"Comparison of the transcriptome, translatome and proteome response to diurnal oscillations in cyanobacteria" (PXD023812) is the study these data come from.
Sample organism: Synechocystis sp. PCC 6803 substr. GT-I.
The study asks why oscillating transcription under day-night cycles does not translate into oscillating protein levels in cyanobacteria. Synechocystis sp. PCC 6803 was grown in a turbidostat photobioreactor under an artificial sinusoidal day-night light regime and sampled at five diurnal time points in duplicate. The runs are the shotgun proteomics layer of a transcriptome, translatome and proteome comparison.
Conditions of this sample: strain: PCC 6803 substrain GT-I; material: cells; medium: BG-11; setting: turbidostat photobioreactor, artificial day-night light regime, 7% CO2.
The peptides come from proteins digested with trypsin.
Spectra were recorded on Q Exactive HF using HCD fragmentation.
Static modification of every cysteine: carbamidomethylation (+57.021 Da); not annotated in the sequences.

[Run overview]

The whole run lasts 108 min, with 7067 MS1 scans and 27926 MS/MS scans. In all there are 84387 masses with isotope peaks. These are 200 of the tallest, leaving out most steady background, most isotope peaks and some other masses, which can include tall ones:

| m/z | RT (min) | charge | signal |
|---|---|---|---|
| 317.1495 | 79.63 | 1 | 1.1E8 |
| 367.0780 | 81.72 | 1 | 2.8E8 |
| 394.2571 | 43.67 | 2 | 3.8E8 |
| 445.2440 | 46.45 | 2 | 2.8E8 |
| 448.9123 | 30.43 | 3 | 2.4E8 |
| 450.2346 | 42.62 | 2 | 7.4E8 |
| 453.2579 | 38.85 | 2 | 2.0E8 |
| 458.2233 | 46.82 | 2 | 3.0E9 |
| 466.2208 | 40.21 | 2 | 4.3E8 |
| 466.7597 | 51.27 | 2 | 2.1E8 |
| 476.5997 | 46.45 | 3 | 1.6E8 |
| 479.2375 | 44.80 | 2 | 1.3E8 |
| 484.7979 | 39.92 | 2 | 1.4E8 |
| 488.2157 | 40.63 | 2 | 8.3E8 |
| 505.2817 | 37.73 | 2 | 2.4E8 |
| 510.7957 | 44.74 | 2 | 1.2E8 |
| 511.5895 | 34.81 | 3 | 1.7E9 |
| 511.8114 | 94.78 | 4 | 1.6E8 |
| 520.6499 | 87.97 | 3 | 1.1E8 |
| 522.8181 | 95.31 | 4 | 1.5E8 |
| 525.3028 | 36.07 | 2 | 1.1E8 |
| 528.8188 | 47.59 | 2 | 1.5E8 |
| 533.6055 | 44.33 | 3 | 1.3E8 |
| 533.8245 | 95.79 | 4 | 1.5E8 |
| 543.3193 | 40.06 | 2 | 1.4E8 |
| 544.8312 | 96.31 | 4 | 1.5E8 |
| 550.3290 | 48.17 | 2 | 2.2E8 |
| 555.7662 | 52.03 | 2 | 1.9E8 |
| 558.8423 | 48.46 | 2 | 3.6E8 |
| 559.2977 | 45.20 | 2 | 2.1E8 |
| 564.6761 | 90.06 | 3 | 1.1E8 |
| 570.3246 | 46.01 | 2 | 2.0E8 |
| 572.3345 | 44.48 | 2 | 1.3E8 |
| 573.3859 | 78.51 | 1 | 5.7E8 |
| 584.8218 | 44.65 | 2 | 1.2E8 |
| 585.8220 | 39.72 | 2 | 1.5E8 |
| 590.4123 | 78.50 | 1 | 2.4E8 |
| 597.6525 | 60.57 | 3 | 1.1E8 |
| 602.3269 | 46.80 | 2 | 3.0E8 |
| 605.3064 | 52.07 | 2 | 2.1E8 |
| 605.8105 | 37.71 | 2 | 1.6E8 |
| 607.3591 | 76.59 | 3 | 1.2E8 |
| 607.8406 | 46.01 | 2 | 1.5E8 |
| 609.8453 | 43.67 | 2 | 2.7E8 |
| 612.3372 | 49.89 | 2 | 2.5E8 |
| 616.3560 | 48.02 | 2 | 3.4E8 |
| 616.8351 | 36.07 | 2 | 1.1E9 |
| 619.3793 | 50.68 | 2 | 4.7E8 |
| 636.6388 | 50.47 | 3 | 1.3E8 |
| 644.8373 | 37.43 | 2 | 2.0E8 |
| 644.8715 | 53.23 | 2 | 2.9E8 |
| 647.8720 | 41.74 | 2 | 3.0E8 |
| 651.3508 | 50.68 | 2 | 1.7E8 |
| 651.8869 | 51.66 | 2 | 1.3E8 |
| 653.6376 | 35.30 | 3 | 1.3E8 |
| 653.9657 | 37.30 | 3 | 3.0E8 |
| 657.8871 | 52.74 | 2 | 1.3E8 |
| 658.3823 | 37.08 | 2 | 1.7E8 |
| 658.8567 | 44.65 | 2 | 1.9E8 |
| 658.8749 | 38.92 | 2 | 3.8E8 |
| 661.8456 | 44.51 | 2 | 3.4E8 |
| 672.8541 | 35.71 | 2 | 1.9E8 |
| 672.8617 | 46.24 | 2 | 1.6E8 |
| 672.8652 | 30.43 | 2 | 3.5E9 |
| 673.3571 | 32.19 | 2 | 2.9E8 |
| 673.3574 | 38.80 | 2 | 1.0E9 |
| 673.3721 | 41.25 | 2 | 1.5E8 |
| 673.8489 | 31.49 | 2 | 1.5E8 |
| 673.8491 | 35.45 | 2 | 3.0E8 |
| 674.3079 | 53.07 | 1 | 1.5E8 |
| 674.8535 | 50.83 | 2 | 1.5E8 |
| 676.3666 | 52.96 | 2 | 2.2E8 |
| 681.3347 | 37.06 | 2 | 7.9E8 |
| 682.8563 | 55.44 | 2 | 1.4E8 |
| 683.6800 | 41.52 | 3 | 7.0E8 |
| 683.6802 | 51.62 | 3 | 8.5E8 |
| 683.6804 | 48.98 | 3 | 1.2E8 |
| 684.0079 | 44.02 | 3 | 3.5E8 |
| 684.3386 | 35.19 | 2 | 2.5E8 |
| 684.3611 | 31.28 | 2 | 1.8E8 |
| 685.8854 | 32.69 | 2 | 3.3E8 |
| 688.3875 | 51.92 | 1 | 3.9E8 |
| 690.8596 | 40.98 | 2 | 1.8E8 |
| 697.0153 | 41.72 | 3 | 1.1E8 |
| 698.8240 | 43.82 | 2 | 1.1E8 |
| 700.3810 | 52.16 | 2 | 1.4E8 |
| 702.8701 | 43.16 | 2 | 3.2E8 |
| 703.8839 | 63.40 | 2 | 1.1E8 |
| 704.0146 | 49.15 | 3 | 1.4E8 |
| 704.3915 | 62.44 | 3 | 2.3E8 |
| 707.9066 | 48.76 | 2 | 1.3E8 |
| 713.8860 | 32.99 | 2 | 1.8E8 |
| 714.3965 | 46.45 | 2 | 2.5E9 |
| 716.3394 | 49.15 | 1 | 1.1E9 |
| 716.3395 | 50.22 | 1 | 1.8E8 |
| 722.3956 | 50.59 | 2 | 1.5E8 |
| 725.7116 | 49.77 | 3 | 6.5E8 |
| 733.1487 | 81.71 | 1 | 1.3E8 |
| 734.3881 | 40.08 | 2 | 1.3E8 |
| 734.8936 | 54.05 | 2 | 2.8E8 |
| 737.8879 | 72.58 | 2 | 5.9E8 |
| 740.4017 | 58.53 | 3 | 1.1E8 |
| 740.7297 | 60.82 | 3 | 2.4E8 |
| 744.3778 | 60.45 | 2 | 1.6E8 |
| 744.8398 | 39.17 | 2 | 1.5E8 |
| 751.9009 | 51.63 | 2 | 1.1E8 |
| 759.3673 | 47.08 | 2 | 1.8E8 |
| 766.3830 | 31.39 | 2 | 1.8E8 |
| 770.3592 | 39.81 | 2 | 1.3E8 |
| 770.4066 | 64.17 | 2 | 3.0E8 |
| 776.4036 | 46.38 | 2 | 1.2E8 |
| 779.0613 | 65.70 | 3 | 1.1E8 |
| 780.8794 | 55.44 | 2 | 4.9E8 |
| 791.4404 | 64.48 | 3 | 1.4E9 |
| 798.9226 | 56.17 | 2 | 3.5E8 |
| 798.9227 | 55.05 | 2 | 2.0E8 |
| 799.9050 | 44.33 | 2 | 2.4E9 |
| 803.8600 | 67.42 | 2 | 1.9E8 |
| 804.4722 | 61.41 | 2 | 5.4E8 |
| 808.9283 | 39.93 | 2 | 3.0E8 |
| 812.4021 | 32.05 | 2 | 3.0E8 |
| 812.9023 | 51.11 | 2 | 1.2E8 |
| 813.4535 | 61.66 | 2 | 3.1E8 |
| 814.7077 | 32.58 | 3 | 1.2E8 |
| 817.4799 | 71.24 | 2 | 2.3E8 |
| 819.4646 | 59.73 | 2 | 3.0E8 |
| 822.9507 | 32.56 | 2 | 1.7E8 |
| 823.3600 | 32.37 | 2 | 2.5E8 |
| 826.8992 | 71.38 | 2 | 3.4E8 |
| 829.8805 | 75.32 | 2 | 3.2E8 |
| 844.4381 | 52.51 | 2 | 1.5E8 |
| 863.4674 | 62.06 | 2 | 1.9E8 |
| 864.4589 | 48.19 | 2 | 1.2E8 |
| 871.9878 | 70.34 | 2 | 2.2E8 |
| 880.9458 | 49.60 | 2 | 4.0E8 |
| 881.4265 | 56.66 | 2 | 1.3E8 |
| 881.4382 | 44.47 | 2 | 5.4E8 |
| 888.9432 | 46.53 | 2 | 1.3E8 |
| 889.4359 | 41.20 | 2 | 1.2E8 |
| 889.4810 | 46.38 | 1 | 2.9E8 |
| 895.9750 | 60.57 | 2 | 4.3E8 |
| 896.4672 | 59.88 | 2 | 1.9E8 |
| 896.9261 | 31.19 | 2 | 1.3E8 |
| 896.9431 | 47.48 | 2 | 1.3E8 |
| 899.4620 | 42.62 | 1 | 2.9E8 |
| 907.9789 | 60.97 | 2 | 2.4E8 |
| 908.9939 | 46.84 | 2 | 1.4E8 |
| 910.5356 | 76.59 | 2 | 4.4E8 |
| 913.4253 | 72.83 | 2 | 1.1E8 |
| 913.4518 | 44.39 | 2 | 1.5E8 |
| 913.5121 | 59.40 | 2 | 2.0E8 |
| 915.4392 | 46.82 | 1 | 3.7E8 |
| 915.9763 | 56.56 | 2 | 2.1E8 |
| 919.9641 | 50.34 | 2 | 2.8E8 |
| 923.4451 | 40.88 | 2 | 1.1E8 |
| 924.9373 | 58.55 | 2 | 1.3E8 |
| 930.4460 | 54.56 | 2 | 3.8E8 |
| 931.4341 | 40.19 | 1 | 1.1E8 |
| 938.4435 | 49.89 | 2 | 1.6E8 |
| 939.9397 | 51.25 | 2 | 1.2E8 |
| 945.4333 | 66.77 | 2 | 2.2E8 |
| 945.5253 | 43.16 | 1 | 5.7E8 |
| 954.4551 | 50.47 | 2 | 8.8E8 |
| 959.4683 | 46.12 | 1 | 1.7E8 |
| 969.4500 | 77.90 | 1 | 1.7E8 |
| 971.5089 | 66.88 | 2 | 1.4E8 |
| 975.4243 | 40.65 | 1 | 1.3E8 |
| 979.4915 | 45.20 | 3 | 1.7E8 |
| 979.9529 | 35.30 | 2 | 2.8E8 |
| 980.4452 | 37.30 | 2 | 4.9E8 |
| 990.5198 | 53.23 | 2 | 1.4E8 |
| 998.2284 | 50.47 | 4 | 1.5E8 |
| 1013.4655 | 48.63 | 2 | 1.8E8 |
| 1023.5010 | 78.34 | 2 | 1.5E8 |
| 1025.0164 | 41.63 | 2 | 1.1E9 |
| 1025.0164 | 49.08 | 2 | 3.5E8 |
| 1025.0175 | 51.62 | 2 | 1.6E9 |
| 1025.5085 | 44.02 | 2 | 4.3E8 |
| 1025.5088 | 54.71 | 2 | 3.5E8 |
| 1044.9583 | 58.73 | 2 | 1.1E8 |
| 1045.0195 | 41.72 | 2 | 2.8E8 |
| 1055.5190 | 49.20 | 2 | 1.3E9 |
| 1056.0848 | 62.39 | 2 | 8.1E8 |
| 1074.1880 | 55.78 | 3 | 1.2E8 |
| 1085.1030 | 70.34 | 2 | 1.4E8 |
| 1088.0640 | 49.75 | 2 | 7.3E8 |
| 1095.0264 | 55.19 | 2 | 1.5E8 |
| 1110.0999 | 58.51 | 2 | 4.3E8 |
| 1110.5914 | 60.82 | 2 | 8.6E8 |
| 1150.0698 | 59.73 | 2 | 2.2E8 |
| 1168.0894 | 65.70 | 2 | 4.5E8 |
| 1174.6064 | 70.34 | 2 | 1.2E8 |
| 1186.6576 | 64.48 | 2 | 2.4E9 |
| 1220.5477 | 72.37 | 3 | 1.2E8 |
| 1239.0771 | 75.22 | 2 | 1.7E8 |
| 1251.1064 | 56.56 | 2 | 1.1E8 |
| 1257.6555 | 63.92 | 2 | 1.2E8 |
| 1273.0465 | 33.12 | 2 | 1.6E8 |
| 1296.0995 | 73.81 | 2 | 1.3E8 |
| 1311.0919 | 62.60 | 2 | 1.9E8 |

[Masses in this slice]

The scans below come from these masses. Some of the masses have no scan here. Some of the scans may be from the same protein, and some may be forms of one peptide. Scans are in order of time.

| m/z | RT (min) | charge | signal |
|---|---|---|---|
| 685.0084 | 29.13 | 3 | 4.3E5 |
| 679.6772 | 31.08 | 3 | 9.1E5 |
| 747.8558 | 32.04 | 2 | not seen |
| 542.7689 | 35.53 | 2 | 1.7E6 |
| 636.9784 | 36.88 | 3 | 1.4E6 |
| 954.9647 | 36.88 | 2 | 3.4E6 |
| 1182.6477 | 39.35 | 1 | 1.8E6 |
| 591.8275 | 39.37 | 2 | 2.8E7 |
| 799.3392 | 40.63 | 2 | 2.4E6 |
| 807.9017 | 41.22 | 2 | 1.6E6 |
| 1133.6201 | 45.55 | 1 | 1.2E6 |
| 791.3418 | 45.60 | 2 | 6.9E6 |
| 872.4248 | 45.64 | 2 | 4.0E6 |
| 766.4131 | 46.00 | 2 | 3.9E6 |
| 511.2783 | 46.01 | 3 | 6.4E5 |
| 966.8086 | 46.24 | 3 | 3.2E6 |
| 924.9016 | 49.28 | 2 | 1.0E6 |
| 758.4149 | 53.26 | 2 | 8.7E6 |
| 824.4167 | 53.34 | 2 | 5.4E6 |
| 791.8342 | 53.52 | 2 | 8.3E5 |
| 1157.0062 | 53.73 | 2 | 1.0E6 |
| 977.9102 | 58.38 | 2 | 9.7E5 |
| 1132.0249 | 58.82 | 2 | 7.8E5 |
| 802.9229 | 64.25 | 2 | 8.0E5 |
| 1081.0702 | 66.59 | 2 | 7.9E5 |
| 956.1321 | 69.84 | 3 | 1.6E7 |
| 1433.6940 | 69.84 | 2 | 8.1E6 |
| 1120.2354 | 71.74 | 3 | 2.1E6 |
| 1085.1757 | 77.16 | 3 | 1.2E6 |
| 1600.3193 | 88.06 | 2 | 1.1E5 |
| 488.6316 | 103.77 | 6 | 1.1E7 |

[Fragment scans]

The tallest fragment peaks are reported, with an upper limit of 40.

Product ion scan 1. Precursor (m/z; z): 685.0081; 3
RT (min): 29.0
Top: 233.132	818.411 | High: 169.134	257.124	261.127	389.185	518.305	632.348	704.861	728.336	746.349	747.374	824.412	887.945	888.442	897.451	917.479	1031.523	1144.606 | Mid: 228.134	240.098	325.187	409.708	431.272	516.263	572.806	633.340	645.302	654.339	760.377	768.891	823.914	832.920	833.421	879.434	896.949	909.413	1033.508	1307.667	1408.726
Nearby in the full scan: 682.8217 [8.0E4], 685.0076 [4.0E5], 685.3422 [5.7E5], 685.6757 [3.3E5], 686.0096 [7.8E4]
Proposed peptide: M(+15.99)IQQQTYLNVADNSGARK
Confidence: 99%
Source protein: Large ribosomal subunit protein uL14 (rplN, P73310)
Explained peaks: 233.132 (a_2), 818.411 (y_8), 1031.523 (y_10), 747.374 (y_7), 888.442 (y_16-NH3^2), 632.348 (y_6), 917.479 (y_9), 389.185 (b_3), 261.127 (b_2), 824.412 (y_15-NH3^2), 1144.606 (y_11), 704.861 (y_13^2), 518.305 (y_5), 897.451 (y_16^2 M+1), 746.349 (b_6), 887.945 (y_16-H2O^2), 728.336 (b_6-H2O), 257.124 (internal QQ), 768.891 (y_14^2), 833.421 (y_15^2 M+1), 760.377 (y_14-NH3^2), 909.413 (b_7), 325.187 (b_3-CH4SO), 409.708 (y_8^2), 832.920 (y_15^2), 896.949 (y_16^2), 823.914 (y_15-H2O^2), 645.302 (b_5), 228.134 (internal LN), 516.263 (y_10^2), 431.272 (y_4), 1408.726 (y_13), 654.339 (y_12^2), 1307.667 (y_12), 572.806 (y_11^2)

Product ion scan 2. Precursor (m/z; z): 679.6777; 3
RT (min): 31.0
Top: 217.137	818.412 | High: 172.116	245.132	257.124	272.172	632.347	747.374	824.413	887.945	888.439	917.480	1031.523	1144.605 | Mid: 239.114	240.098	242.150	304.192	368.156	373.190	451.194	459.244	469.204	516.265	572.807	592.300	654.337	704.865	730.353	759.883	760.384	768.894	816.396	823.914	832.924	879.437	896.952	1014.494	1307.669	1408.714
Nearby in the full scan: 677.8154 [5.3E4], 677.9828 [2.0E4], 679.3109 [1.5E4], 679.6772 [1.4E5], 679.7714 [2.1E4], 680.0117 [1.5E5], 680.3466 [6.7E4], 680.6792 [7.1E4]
Against scan 1, this peptide measures about 15.99 Da lighter. The peaks in common include that scan's y_11^2, y_12, y_12^2, y_13, y_13^2, y_14^2, y_15^2 and y_16^2. Moved by the same mass: that scan's b_2 to 245.132, b_3 to 373.190, b_6 to 730.353.
Proposed peptide: MIQQQTYLNVADNSGARK
Confidence: 99%
Source protein: Large ribosomal subunit protein uL14 (rplN, P73310)
Explained peaks: 217.137 (a_2), 818.412 (y_8), 888.439 (y_16-NH3^2), 1031.523 (y_10), 747.374 (y_7), 824.413 (y_15-NH3^2), 632.347 (y_6), 1144.605 (y_11), 917.480 (y_9), 887.945 (y_16-H2O^2), 245.132 (b_2), 257.124 (internal QQ), 572.807 (y_11^2), 704.865 (y_13^2), 373.190 (b_3), 823.914 (y_15-H2O^2), 760.384 (y_14-NH3^2), 896.952 (y_16^2), 654.337 (y_12^2), 768.894 (y_14^2), 1307.669 (y_12), 832.924 (y_15^2), 730.353 (b_6), 1408.714 (y_13), 459.244 (y_9^2), 1014.494 (y_10-NH3), 516.265 (y_10^2), 759.883 (y_14-H2O^2), 242.150 (internal IQ)

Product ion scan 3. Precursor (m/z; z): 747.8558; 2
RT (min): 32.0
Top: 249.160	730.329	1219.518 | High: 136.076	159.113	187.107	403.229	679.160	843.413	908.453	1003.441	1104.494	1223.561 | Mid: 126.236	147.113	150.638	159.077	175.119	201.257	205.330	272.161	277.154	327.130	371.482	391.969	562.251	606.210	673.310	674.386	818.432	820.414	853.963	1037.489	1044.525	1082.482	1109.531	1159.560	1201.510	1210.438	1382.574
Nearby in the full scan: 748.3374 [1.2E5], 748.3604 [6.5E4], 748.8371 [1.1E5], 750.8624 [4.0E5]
Proposed peptide: SAIDAESM(+15.99)SAIVER
Confidence: 85%
Source protein: Slr0373 protein (slr0373, Q55588)
Explained peaks: 1223.561 (y_11), 908.453 (y_8), 403.229 (y_3), 1159.560 (y_11-CH4SO), 175.119 (y_1), 1037.489 (y_9), 674.386 (y_6), 272.161 (b_3), 159.077 (b_2)

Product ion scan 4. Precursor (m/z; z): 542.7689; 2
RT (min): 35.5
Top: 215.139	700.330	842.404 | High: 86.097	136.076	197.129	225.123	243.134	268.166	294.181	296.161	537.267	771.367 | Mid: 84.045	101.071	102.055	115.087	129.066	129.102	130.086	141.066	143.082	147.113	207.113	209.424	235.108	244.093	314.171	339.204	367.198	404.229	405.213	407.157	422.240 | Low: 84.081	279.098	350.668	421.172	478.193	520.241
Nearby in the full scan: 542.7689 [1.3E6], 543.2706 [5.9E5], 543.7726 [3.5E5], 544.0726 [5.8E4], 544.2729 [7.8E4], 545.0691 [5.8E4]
Proposed peptide: ELAAYDQFK
Confidence: 99%
Source protein: Slr1240 protein (slr1240, P73497)
Explained peaks: 215.139 (a_2), 700.330 (y_5), 842.404 (y_7), 771.367 (y_6), 296.161 (b_3-H2O), 537.267 (y_4), 86.097 (Imm-L/I), 243.134 (b_2), 136.076 (Imm-Y), 294.181 (y_2), 225.123 (b_2-H2O), 422.240 (y_3), 115.087 (internal AA-CO), 405.213 (y_3-NH3), 143.082 (internal AA), 407.157 (internal YDQ), 102.055 (a_1), 244.093 (internal DQ), 147.113 (y_1), 84.045 (Imm-E-H2O), 367.198 (b_4-H2O), 207.113 (internal AY-CO), 314.171 (b_3), 101.071 (Imm-Q), 404.229 (y_3-H2O), 129.102 (y_1-H2O), 130.086 (y_1-NH3), 235.108 (internal AY), 350.668 (y_5^2), 84.081 (Imm-K-NH3), 279.098 (internal YD), 421.172 (internal AAYD), 520.241 (y_4-NH3), 478.193 (internal AYDQ)

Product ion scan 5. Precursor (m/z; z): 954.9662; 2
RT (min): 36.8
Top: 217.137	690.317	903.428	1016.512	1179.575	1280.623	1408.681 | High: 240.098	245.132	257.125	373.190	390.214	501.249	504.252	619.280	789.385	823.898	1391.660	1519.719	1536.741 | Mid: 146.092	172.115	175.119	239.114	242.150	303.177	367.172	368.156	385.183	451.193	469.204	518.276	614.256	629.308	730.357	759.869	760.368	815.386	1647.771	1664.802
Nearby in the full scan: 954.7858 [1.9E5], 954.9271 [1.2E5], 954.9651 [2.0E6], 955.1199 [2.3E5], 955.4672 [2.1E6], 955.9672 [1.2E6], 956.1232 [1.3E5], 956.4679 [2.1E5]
Relative to scan 2, the neutral mass is about 128.09 Da lighter. Shared peaks include that scan's b_2, b_3 and b_6. Moved by the same mass: scan 2's y_6 to 504.252 (y_5 here), y_7 to 619.280 (y_6 here), y_8 to 690.317 (y_7 here), y_9 to 789.385 (y_8 here), y_10 to 903.428 (y_9 here).
Proposed peptide: MIQQQTYLNVADNSGAR
Confidence: 99%
Source protein: Large ribosomal subunit protein uL14 (rplN, P73310)
Explained peaks: 1280.623 (y_12), 903.428 (y_9), 1016.512 (y_10), 1179.575 (y_11), 690.317 (y_7), 217.137 (a_2), 1408.681 (y_13), 504.252 (y_5), 257.125 (internal QQ), 373.190 (b_3), 1536.741 (y_14), 789.385 (y_8), 619.280 (y_6), 823.898 (y_15-H2O^2), 245.132 (b_2), 1391.660 (y_13-NH3), 501.249 (b_4), 1519.719 (b_13), 390.214 (y_4), 303.177 (y_3), 629.308 (b_5), 385.183 (internal QQQ), 175.119 (y_1), 242.150 (internal IQ), 760.368 (y_14-H2O^2 M+1), 730.357 (b_6), 1647.771 (y_15-NH3), 759.869 (y_14-H2O^2), 1664.802 (y_15)

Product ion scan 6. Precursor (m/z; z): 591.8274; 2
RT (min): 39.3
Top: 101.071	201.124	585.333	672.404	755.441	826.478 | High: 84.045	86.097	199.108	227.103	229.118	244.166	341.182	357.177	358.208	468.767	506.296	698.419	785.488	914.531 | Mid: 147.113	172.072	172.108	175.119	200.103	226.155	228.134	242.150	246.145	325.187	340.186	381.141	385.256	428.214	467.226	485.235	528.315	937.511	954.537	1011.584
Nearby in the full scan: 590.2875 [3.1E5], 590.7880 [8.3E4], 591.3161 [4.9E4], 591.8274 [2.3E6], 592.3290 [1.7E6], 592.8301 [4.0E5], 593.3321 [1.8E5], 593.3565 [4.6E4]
Proposed peptide: DLQAGLGGINPK
Confidence: 99%
Source protein: Slr1853 protein (slr1853, P73604)
Explained peaks: 201.124 (a_2), 755.441 (y_8), 826.478 (y_9), 101.071 (Imm-Q), 585.333 (y_6), 229.118 (b_2), 357.177 (b_3), 244.166 (y_2), 86.097 (Imm-L/I), 358.208 (y_3), 84.045 (Imm-Q-NH3), 341.182 (y_3-NH3), 698.419 (y_7), 937.511 (y_10-NH3), 528.315 (y_5), 954.537 (y_10), 200.103 (internal QA), 428.214 (b_4), 325.187 (internal INP), 485.235 (b_5), 242.150 (internal LQ), 228.134 (internal IN), 147.113 (y_1), 226.155 (y_2-H2O), 467.226 (b_5-H2O), 172.108 (internal QA-CO)

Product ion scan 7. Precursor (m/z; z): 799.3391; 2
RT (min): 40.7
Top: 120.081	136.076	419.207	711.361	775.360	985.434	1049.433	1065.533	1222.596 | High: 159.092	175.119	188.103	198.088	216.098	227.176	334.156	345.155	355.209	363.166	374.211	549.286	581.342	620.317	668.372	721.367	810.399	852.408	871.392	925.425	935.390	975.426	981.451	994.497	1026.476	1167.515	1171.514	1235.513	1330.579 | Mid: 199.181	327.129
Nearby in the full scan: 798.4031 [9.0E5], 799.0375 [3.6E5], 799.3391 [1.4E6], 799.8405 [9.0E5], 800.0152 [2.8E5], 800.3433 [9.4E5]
Proposed peptide: NTFWNCPCVPM(+15.99)R
Confidence: 99%
Source protein: Ferredoxin-thioredoxin reductase, catalytic chain (ftrC, Q55389)
Explained peaks: 120.081 (Imm-F), 419.207 (y_3), 775.360 (y_6), 985.434 (y_8-CH4SO), 711.361 (y_6-CH4SO), 1049.433 (y_8), 216.098 (b_2), 1171.514 (y_9-CH4SO), 355.209 (y_3-CH4SO), 1235.513 (y_9), 363.166 (b_3), 935.390 (y_7), 871.392 (y_7-CH4SO), 345.155 (b_3-H2O), 175.119 (y_1), 198.088 (b_2-H2O), 159.092 (Imm-W), 188.103 (a_2), 334.156 (internal FW)

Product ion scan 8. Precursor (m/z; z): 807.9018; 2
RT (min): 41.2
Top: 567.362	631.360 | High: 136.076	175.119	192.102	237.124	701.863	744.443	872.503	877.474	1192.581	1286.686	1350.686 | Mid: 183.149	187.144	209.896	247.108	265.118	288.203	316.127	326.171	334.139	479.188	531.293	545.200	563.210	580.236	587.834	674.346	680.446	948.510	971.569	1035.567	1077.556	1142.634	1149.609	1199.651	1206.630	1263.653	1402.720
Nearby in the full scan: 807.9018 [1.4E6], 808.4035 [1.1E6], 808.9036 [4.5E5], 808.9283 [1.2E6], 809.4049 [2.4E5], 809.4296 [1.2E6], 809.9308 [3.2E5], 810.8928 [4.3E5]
Proposed peptide: YTSGGNYQIPM(+15.99)VIR
Confidence: 99%
Source protein: Pyruvate dehydrogenase E1 beta subunit (pdhB, P73405)
Explained peaks: 631.360 (y_5), 567.362 (y_5-CH4SO), 872.503 (y_7), 136.076 (Imm-Y), 744.443 (y_6), 237.124 (a_2), 1286.686 (y_12-CH4SO), 1350.686 (y_12), 175.119 (y_1), 1035.567 (y_8), 971.569 (y_8-CH4SO), 680.446 (y_6-CH4SO), 265.118 (b_2), 247.108 (b_2-H2O), 1263.653 (y_11), 563.210 (b_6-NH3), 288.203 (y_2), 1199.651 (y_11-CH4SO), 334.139 (b_3-H2O), 1149.609 (y_9), 1142.634 (y_10-CH4SO), 1206.630 (y_10), 316.127 (internal SGGN), 580.236 (b_6)

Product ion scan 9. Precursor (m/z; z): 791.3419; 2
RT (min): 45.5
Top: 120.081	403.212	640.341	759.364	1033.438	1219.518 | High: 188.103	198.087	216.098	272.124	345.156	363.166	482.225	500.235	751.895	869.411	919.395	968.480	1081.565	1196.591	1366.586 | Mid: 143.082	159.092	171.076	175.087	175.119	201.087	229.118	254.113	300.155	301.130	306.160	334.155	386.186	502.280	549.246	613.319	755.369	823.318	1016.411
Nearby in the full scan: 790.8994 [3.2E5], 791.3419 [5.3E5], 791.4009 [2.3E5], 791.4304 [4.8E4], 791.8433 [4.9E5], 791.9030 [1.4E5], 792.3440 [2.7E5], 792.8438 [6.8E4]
Compared with scan 7, this peptide measures about 15.99 Da lighter. The peaks in common include that scan's b_2, b_3 and y_1. Shifted by that mass: scan 7's y_3 to 403.212, y_6 to 759.364, y_7 to 919.395, y_8 to 1033.438, y_9 to 1219.518.
Proposed peptide: NTFWNCPCVPMR
Confidence: 99%
Source protein: Ferredoxin-thioredoxin reductase, catalytic chain (ftrC, Q55389)
Explained peaks: 759.364 (y_6), 1033.438 (y_8), 403.212 (y_3), 1219.518 (y_9), 120.081 (Imm-F), 919.395 (y_7), 216.098 (b_2), 363.166 (b_3), 345.156 (b_3-H2O), 1366.586 (y_10), 188.103 (a_2), 198.087 (b_2-H2O), 175.119 (y_1), 159.092 (Imm-W), 306.160 (y_2), 334.155 (internal FW), 301.130 (internal WN), 549.246 (b_4), 502.280 (y_4), 1016.411 (y_8-NH3), 823.318 (b_6), 386.186 (y_3-NH3)

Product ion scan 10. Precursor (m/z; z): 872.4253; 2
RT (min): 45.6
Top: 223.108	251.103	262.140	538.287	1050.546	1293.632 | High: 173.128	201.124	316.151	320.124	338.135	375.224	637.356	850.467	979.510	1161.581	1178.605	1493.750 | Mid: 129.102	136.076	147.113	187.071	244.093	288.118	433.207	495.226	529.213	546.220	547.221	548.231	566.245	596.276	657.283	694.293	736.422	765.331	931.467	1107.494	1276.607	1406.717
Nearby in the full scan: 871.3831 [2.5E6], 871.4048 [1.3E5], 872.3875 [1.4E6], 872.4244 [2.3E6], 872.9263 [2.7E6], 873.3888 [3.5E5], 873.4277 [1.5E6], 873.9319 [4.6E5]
Proposed peptide: SYSLDQAENVVYIDK
Confidence: 99%
Source protein: Sll0887 protein (sll0887, Q55361)
Explained peaks: 223.108 (a_2), 538.287 (y_4), 251.103 (b_2), 262.140 (y_2), 1050.546 (y_9), 1293.632 (y_11), 320.124 (b_3-H2O), 338.135 (b_3), 375.224 (y_3), 979.510 (y_8), 637.356 (y_5), 173.128 (internal SL-CO), 1178.605 (y_10), 850.467 (y_7), 1493.750 (y_13), 1161.581 (y_10-NH3), 201.124 (internal SL), 316.151 (internal SLD), 136.076 (Imm-Y), 433.207 (b_4-H2O), 147.113 (y_1), 1406.717 (y_12), 244.093 (internal DQ), 1107.494 (b_10), 736.422 (y_6), 566.245 (b_5), 1276.607 (y_11-NH3), 129.102 (y_1-H2O), 548.231 (b_5-H2O)

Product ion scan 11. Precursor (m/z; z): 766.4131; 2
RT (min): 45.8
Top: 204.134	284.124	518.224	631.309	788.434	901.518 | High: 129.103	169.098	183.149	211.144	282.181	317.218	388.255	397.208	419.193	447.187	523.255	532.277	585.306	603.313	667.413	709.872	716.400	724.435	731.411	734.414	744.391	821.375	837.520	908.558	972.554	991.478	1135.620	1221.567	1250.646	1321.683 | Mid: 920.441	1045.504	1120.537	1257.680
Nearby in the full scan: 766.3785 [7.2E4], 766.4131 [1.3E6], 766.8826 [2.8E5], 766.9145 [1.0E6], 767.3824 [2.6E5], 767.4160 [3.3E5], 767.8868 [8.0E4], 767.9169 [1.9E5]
Proposed peptide: LPADYAIGPM(+15.99)VAIGK
Confidence: 99%
Source protein: Protein DrgA (drgA, Q55233)
Explained peaks: 788.434 (y_8), 284.124 (internal PAD), 631.309 (b_6), 518.224 (internal PADYA), 204.134 (y_2), 901.518 (y_9), 724.435 (y_8-CH4SO), 972.554 (y_10), 211.144 (b_2), 397.208 (b_4), 183.149 (a_2), 447.187 (internal PADY), 709.872 (y_14^2), 388.255 (y_4), 734.414 (precursor-CH4SO^2), 1321.683 (y_13), 603.313 (a_6), 585.306 (internal PM(+15.99)VAIG), 731.411 (y_7), 1135.620 (y_11), 317.218 (y_3), 744.391 (b_7), 837.520 (y_9-CH4SO), 908.558 (y_10-CH4SO), 1250.646 (y_12), 169.098 (internal PA), 282.181 (b_3), 129.103 (y_1-H2O), 667.413 (y_7-CH4SO), 716.400 (a_7), 1045.504 (b_10), 1257.680 (y_13-CH4SO)

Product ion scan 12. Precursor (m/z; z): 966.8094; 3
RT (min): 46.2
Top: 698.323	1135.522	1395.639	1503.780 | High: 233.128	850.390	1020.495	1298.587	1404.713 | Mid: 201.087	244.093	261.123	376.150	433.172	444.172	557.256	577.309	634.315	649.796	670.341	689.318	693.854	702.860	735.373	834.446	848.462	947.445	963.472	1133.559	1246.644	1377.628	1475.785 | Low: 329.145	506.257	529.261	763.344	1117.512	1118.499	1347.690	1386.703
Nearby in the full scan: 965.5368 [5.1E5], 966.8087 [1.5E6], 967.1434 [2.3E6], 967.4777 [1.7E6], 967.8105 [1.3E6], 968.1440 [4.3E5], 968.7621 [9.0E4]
Proposed peptide: AEQDLLASHPAITGVPYN(+0.98)GLSEQTTER
Confidence: 99%
Source protein: Sll0887 protein (sll0887, Q55361)
Explained peaks: 1395.639 (y_12), 698.323 (y_12^2), 1135.522 (y_10), 1503.780 (b_15), 1020.495 (y_9), 233.128 (internal PY-CO), 1404.713 (b_14), 1298.587 (y_11), 850.390 (y_7), 261.123 (internal PY), 1475.785 (a_15), 1246.644 (b_12), 649.796 (y_11^2), 963.472 (y_8), 557.256 (b_5), 444.172 (b_4), 634.315 (y_5), 1133.559 (b_11), 689.318 (y_12-H2O^2), 1377.628 (y_12-H2O), 670.341 (b_6), 376.150 (internal PYN(+0.98)), 693.854 (b_14-H2O^2), 244.093 (internal QD), 201.087 (b_2), 702.860 (b_14^2), 433.172 (internal PYN(+0.98)G), 1118.499 (y_10-NH3), 506.257 (y_4), 329.145 (b_3), 529.261 (a_5), 1117.512 (y_10-H2O), 1347.690 (b_13), 1386.703 (b_14-H2O)

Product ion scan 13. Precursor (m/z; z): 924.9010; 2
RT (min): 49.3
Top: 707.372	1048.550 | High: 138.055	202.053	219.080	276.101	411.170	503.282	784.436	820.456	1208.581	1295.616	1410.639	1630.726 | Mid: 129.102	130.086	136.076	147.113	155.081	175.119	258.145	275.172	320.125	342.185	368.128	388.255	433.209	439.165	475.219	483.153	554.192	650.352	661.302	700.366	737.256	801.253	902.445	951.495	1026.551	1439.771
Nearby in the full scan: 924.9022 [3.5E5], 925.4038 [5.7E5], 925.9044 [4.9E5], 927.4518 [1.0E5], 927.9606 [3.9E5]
Proposed peptide: AM(+15.99)GYDSCPMIGFDLQK
Confidence: 99%
Source protein: Protein DrgA (drgA, Q55233)
Explained peaks: 1048.550 (y_9), 707.372 (y_6), 219.080 (b_2), 1410.639 (y_12), 1630.726 (y_14), 1295.616 (y_11), 820.456 (y_7), 1208.581 (y_10), 276.101 (b_3), 503.282 (y_4), 411.170 (a_4), 155.081 (b_2-CH4SO), 388.255 (y_3), 554.192 (b_5), 258.145 (y_2-NH3), 650.352 (y_5), 661.302 (internal PMIGFD), 275.172 (y_2), 136.076 (Imm-Y), 147.113 (y_1), 801.253 (b_7), 483.153 (internal M(+15.99)GYD), 737.256 (b_7-CH4SO), 320.125 (internal GFD), 439.165 (b_4), 951.495 (y_8), 433.209 (internal IGFD), 129.102 (y_1-H2O), 368.128 (internal M(+15.99)GY), 130.086 (y_1-NH3), 342.185 (internal PMI)

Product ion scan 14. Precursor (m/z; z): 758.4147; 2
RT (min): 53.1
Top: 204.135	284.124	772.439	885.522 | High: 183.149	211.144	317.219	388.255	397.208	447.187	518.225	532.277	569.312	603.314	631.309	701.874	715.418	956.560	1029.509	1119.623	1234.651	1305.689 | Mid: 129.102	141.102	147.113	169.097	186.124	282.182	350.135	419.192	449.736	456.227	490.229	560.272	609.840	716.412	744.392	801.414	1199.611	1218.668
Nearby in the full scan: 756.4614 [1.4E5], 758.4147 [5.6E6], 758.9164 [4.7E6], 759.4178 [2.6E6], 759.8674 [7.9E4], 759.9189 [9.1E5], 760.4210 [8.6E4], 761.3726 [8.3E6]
Against scan 11, the neutral mass is about 16.00 Da lighter. Recurring here: that scan's b_2, b_3, b_4, b_6, b_7, y_2, y_3 and y_4. Shifted by that mass: that scan's b_10 to 1029.509, y_7 to 715.418, y_8 to 772.439, y_9 to 885.522, y_10 to 956.560.
Proposed peptide: LPADYAIGPMVAIGK
Confidence: 99%
Source protein: Protein DrgA (drgA, Q55233)
Explained peaks: 772.439 (y_8), 284.124 (internal PAD), 204.135 (y_2), 885.522 (y_9), 631.309 (b_6), 518.225 (internal PADYA), 956.560 (y_10), 388.255 (y_4), 397.208 (b_4), 211.144 (b_2), 1305.689 (y_13), 715.418 (y_7), 183.149 (a_2), 1119.623 (y_11), 317.219 (y_3), 701.874 (y_14^2), 1234.651 (y_12), 447.187 (internal PADY), 532.277 (a_5), 603.314 (a_6), 569.312 (internal PMVAIG), 1029.509 (b_10), 744.392 (b_7), 169.097 (internal PA), 282.182 (b_3), 129.102 (y_1-H2O), 560.272 (b_5), 350.135 (internal ADY), 141.102 (internal PA-CO), 147.113 (y_1), 186.124 (y_2-H2O), 1199.611 (b_12), 801.414 (b_8)

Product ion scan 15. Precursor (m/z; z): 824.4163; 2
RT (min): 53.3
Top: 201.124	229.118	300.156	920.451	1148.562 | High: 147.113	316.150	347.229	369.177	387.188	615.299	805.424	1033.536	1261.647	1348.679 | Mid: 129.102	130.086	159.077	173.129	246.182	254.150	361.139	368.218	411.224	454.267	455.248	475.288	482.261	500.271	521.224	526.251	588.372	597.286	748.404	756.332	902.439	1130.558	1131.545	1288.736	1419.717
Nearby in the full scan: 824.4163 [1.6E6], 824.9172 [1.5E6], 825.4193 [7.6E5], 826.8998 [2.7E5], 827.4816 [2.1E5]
Proposed peptide: DLASLDIDGCLQTVK
Confidence: 99%
Source protein: Sll0887 protein (sll0887, Q55361)
Explained peaks: 229.118 (b_2), 1148.562 (y_10), 201.124 (a_2), 920.451 (y_8), 300.156 (b_3), 805.424 (y_7), 369.177 (b_4-H2O), 387.188 (b_4), 1033.536 (y_9), 1348.679 (y_12), 1261.647 (y_11), 347.229 (y_3), 316.150 (internal SLD), 147.113 (y_1), 615.299 (b_6), 482.261 (b_5-H2O), 159.077 (internal AS), 475.288 (y_4), 1419.717 (y_13), 588.372 (y_5), 597.286 (b_6-H2O), 130.086 (y_1-NH3), 246.182 (y_2), 500.271 (b_5), 748.404 (y_6), 1130.558 (y_10-H2O), 129.102 (y_1-H2O), 1131.545 (y_10-NH3), 902.439 (y_8-H2O)

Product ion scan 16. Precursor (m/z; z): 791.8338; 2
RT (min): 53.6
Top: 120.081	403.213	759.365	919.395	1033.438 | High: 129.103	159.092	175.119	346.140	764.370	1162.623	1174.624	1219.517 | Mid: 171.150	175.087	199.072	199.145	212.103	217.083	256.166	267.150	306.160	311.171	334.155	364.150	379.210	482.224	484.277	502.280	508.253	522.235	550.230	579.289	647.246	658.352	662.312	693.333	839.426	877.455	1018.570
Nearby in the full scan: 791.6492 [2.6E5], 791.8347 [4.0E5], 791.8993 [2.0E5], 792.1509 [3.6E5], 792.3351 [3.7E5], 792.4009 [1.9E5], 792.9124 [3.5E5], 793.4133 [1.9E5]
Compared with scan 9, this peptide measures about 0.98 Da heavier. Shared peaks include that scan's y_1, y_2, y_3, y_4, y_6, y_7, y_8 and y_9. Moved by the same mass: that scan's b_2 to 217.083, b_3 to 364.150, b_4 to 550.230.
Proposed peptide: N(+0.98)TFWNCPCVPMR
Confidence: 98%
Source protein: Ferredoxin-thioredoxin reductase, catalytic chain (ftrC, Q55389)
Explained peaks: 759.365 (y_6), 1033.438 (y_8), 403.213 (y_3), 120.081 (Imm-F), 919.395 (y_7), 1219.517 (y_9), 346.140 (b_3-H2O), 175.119 (y_1), 159.092 (Imm-W), 364.150 (b_3), 306.160 (y_2), 334.155 (internal FW), 217.083 (b_2), 550.230 (b_4), 647.246 (b_5-NH3), 199.072 (b_2-H2O), 502.280 (y_4), 662.312 (y_5), 522.235 (a_4)

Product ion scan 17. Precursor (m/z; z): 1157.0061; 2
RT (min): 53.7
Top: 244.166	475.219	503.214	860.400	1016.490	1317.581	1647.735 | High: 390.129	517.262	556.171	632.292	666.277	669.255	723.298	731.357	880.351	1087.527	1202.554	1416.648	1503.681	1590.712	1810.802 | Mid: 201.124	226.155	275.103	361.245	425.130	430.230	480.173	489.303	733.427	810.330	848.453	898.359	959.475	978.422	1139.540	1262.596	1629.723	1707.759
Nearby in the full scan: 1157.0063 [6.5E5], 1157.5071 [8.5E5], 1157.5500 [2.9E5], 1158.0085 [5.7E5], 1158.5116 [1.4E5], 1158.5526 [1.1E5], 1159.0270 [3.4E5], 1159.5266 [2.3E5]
Proposed peptide: (-17.03)-QYDIYGSSVDDAGVEVDSGEPK
Confidence: 99%
Source protein: Sll0887 protein (sll0887, Q55361)
Explained peaks: 503.214 (b_4), 475.219 (a_4), 1317.581 (y_13), 860.400 (y_8), 1016.490 (y_10), 244.166 (y_2), 1647.735 (y_17), 666.277 (b_5), 632.292 (y_6), 1087.527 (y_11), 517.262 (y_5), 1503.681 (y_15), 723.298 (b_6), 390.129 (b_3), 1202.554 (y_12), 1416.648 (y_14), 731.357 (y_7), 1810.802 (y_18), 1590.712 (y_16), 959.475 (y_9), 1629.723 (y_17-H2O), 430.230 (y_4), 810.330 (b_7), 226.155 (y_2-H2O), 275.103 (b_2), 978.422 (b_9-H2O)

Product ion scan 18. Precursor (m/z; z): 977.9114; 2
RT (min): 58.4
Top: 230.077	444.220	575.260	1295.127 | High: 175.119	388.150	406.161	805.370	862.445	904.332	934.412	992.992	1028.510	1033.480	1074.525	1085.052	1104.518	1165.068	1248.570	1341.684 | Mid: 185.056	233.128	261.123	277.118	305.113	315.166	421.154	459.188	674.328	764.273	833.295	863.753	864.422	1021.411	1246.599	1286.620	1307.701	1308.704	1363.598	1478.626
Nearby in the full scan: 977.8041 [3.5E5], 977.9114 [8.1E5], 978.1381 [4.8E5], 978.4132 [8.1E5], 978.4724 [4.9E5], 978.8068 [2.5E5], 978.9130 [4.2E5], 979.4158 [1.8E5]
Proposed peptide: unassigned

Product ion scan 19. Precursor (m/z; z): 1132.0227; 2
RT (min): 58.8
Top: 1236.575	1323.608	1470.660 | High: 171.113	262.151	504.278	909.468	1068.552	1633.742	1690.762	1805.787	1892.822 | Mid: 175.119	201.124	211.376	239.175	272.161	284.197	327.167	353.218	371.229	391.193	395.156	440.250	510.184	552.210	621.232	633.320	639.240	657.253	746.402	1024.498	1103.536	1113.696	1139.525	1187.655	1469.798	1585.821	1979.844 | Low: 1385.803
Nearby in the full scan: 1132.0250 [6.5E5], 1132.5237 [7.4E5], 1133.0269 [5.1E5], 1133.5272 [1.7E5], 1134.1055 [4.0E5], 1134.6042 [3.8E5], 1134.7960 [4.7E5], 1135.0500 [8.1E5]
Proposed peptide: VALSSN(+0.98)GYFSPDDYLELESR
Confidence: 99%
Source protein: Uncharacterized protein sll0925 (sll0925, P72873)
Explained peaks: 1236.575 (y_10), 1323.608 (y_11), 1805.787 (y_15), 171.113 (b_2), 909.468 (y_7), 1633.742 (y_13), 262.151 (y_2), 1690.762 (y_14), 1892.822 (y_16), 504.278 (y_4), 1024.498 (y_8), 391.193 (y_3), 633.320 (y_5), 284.197 (b_3), 1979.844 (y_17), 175.119 (y_1), 746.402 (y_6), 201.124 (internal LS), 1139.525 (y_9), 353.218 (b_4-H2O), 440.250 (b_5-H2O), 371.229 (b_4), 272.161 (internal ALS)

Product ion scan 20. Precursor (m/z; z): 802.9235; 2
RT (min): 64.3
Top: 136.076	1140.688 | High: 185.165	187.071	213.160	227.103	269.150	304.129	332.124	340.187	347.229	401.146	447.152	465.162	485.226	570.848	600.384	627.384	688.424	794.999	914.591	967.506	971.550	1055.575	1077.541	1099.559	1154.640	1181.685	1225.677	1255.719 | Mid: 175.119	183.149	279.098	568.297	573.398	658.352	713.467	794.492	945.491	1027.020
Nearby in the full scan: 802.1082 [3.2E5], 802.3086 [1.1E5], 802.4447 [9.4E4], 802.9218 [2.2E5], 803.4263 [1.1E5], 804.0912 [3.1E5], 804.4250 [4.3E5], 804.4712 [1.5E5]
Proposed peptide: EGYDPEIIDLISLK
Confidence: 99%
Source protein: Pyruvate dehydrogenase E1 beta subunit (pdhB, P73405)
Explained peaks: 136.076 (Imm-Y), 1140.688 (y_10), 570.848 (y_10^2), 227.103 (internal PE), 914.591 (y_8), 332.124 (b_3-H2O), 347.229 (y_3), 340.187 (internal PEI), 688.424 (y_6), 447.152 (b_4-H2O), 187.071 (b_2), 1255.719 (y_11), 465.162 (b_4), 279.098 (internal YD), 573.398 (y_5), 568.297 (internal PEIID)

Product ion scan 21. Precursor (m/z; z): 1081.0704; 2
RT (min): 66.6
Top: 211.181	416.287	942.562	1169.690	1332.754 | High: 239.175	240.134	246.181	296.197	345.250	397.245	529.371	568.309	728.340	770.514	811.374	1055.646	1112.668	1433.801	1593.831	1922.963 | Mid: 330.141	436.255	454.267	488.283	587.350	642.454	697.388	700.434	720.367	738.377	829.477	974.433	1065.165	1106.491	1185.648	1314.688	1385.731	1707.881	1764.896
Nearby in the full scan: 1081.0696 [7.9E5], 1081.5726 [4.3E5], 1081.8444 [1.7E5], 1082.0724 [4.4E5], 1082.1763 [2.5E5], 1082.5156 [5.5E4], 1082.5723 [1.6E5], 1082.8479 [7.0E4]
Proposed peptide: (+26.02)-VLGTGNCTYGGIGDQIIAVVK
Confidence: 75%
Source protein: Large ribosomal subunit protein uL14 (rplN, P73310), if the peptide is right
Explained peaks: 1169.690 (y_12), 942.562 (y_9), 211.181 (a_2), 416.287 (y_4), 1332.754 (y_13), 239.175 (b_2), 1433.801 (y_14), 246.181 (y_2), 568.309 (b_6), 1112.668 (y_11), 728.340 (b_7), 529.371 (y_5), 296.197 (b_3), 1922.963 (y_19), 345.250 (y_3), 1593.831 (y_15), 397.245 (b_4), 770.514 (y_7), 1055.646 (y_10), 811.374 (b_8-H2O), 1764.896 (y_17), 436.255 (b_5-H2O), 1707.881 (y_16), 974.433 (b_9-H2O), 1106.491 (b_11), 330.141 (internal GTGN), 642.454 (y_6), 454.267 (b_5)

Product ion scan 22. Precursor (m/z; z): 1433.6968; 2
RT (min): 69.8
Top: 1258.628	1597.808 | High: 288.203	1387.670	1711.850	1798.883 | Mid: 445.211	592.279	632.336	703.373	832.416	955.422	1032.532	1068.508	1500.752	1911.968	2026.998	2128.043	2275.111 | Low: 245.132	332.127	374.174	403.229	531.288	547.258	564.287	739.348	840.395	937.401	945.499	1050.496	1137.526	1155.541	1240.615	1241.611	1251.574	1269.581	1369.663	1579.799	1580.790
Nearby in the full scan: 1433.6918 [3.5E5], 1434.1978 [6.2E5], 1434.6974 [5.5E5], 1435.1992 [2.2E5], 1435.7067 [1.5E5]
Proposed peptide: LMEAFFTDLSNPLEPESIEATQDLR
Confidence: 99%
Source protein: Slr1240 protein (slr1240, P73497)
Explained peaks: 1258.628 (y_11), 1597.808 (y_14), 1798.883 (y_16), 1711.850 (y_15), 288.203 (y_2), 1387.670 (y_12), 832.416 (y_7), 703.373 (y_6), 2128.043 (y_19), 1032.532 (y_9), 955.422 (b_8), 1911.968 (y_17), 2026.998 (y_18), 1068.508 (b_9), 632.336 (y_5), 592.279 (b_5), 2275.111 (y_20), 445.211 (b_4), 1500.752 (y_13), 1137.526 (b_10-H2O), 332.127 (internal MEA), 1580.790 (y_14-NH3), 739.348 (b_6), 374.174 (b_3), 1050.496 (b_9-H2O), 945.499 (y_8), 531.288 (y_4), 1579.799 (y_14-H2O), 403.229 (y_3), 245.132 (b_2), 1241.611 (y_11-NH3), 1269.581 (b_11), 1369.663 (y_12-H2O), 564.287 (a_5), 1251.574 (b_11-H2O), 1155.541 (b_10), 1240.615 (y_11-H2O), 840.395 (b_7)

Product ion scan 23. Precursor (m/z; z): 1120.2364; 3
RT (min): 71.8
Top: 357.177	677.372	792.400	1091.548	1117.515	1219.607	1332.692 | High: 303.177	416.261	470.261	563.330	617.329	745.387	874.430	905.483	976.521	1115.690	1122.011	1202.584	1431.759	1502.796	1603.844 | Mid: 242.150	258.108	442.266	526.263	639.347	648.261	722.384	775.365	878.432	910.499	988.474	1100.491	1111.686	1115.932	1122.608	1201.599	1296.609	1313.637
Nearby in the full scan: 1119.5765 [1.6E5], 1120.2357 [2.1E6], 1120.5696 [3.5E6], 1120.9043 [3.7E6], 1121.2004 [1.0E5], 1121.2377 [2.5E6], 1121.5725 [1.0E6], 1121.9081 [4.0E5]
Proposed peptide: VEQIFQENEPVGGTNLTAVLQDALN(+0.98)NFLQR
Confidence: 95%
Source protein: Slr1338 protein (slr1338, P74074)
Explained peaks: 792.400 (y_6), 1332.692 (y_11), 1091.548 (y_9), 1117.515 (b_9), 677.372 (y_5), 357.177 (b_3), 1219.607 (y_10), 905.483 (y_7), 976.521 (y_8), 1431.759 (y_12), 1202.584 (y_10-NH3), 303.177 (y_2), 1502.796 (y_13), 563.330 (y_4), 470.261 (b_4), 1603.844 (y_14), 416.261 (y_3), 745.387 (b_6), 874.430 (b_7), 617.329 (b_5), 1313.637 (b_11), 1100.491 (b_9-NH3), 988.474 (b_8), 526.263 (internal PVGGTN), 1201.599 (y_10-H2O), 442.266 (a_4), 242.150 (internal QI), 1296.609 (b_11-NH3), 258.108 (internal EQ)

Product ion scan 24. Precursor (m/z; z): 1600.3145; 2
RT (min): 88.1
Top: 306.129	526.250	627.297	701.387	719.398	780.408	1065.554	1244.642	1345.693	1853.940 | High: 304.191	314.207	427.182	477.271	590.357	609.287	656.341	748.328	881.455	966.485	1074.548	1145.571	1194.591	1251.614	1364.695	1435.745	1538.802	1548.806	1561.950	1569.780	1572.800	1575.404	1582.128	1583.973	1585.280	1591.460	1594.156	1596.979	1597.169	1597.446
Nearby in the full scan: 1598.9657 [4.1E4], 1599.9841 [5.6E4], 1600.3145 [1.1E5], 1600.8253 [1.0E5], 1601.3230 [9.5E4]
Proposed peptide: TIVYLEPEAEVTPGGVCPLVWVEGLAITGE isolated at M+1
Confidence: 90%
Source protein: Sll0887 protein (sll0887, Q55361)
Explained peaks: 719.398 (b_6), 1853.940 (y_18), 701.387 (b_6-H2O), 1345.693 (b_12), 627.297 (internal PEAEVT), 1244.642 (b_11), 526.250 (internal PEAEV), 306.129 (y_3), 1145.571 (b_10), 427.182 (internal EPEA), 314.207 (b_3), 590.357 (b_5), 477.271 (b_4), 1074.548 (y_10)

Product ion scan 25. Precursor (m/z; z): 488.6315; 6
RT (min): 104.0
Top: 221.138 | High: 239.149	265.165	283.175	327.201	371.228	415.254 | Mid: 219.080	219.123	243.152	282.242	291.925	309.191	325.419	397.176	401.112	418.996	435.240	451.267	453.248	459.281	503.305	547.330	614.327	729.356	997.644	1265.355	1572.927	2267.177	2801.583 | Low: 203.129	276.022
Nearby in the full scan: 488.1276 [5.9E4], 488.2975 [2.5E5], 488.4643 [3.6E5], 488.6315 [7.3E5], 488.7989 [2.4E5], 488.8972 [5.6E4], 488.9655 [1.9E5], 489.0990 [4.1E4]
Proposed peptide: unknown

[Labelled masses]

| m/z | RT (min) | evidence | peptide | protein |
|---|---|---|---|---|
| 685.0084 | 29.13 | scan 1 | M(+15.99)IQQQTYLNVADNSGARK | rplN |
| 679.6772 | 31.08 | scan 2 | MIQQQTYLNVADNSGARK | rplN |
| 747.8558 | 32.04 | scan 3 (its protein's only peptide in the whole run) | SAIDAESM(+15.99)SAIVER | Slr0373 protein (Q55588) (rests on one peptide) |
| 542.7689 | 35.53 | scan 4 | ELAAYDQFK | Slr1240 protein (P73497) |
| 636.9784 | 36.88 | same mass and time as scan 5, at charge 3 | MIQQQTYLNVADNSGAR | rplN |
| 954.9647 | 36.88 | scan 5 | MIQQQTYLNVADNSGAR | rplN |
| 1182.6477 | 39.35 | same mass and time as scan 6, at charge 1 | DLQAGLGGINPK | Slr1853 protein (P73604) |
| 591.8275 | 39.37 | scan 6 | DLQAGLGGINPK | Slr1853 protein (P73604) |
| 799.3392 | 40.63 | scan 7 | NTFWNCPCVPM(+15.99)R | ftrC |
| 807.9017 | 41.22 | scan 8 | YTSGGNYQIPM(+15.99)VIR | pdhB |
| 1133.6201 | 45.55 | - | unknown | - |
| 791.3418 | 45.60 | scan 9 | NTFWNCPCVPMR | ftrC |
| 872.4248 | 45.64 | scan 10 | SYSLDQAENVVYIDK | Sll0887 protein (Q55361) |
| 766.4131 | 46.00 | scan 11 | LPADYAIGPM(+15.99)VAIGK | drgA |
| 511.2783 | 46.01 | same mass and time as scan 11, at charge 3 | LPADYAIGPM(+15.99)VAIGK | drgA |
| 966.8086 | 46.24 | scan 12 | AEQDLLASHPAITGVPYN(+0.98)GLSEQTTER | Sll0887 protein (Q55361) |
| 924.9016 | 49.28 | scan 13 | AM(+15.99)GYDSCPMIGFDLQK | drgA |
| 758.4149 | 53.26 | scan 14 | LPADYAIGPMVAIGK | drgA |
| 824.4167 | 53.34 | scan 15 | DLASLDIDGCLQTVK | Sll0887 protein (Q55361) |
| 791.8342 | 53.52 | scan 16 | N(+0.98)TFWNCPCVPMR | ftrC |
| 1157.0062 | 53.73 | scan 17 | (-17.03)-QYDIYGSSVDDAGVEVDSGEPK | Sll0887 protein (Q55361) |
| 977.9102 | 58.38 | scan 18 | unknown | - |
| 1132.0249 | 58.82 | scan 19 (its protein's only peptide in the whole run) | VALSSN(+0.98)GYFSPDDYLELESR | sll0925 (rests on one peptide) |
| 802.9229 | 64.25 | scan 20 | EGYDPEIIDLISLK | pdhB |
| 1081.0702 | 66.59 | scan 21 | (+26.02)-VLGTGNCTYGGIGDQIIAVVK (uncertain) | rplN, if the peptide is right |
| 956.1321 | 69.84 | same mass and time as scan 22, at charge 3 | LMEAFFTDLSNPLEPESIEATQDLR | Slr1240 protein (P73497) |
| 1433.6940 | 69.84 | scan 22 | LMEAFFTDLSNPLEPESIEATQDLR | Slr1240 protein (P73497) |
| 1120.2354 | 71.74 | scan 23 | VEQIFQENEPVGGTNLTAVLQDALN(+0.98)NFLQR | Slr1338 protein (P74074) |
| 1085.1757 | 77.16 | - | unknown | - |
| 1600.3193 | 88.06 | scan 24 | TIVYLEPEAEVTPGGVCPLVWVEGLAITGE isolated at M+1 | Sll0887 protein (Q55361) |
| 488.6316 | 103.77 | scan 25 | unknown | - |

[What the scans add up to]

- Scans 1, 2 and 5: 2 peptides of Large ribosomal subunit protein uL14 (rplN, P73310). These scans cover residues 1-18 of its 122 residues. Scan 21 may belong here too.
- Scans 4 and 22: 2 peptides of Slr1240 protein (slr1240, P73497). These scans cover residues 35-43 and 112-136 of its 179 residues.
- Scans 8 and 20: 2 peptides of Pyruvate dehydrogenase E1 beta subunit (pdhB, P73405). These scans cover residues 103-116 and 226-239 of its 324 residues.
- Scans 10, 12, 15, 17 and 24: 5 peptides of Sll0887 protein (sll0887, Q55361). These scans cover residues 22-43, 130-156, 199-213, 356-370 and 417-446 of its 446 residues.
- Scans 11, 13 and 14: 2 peptides of Protein DrgA (drgA, Q55233). These scans cover residues 141-156 and 163-177 of its 210 residues.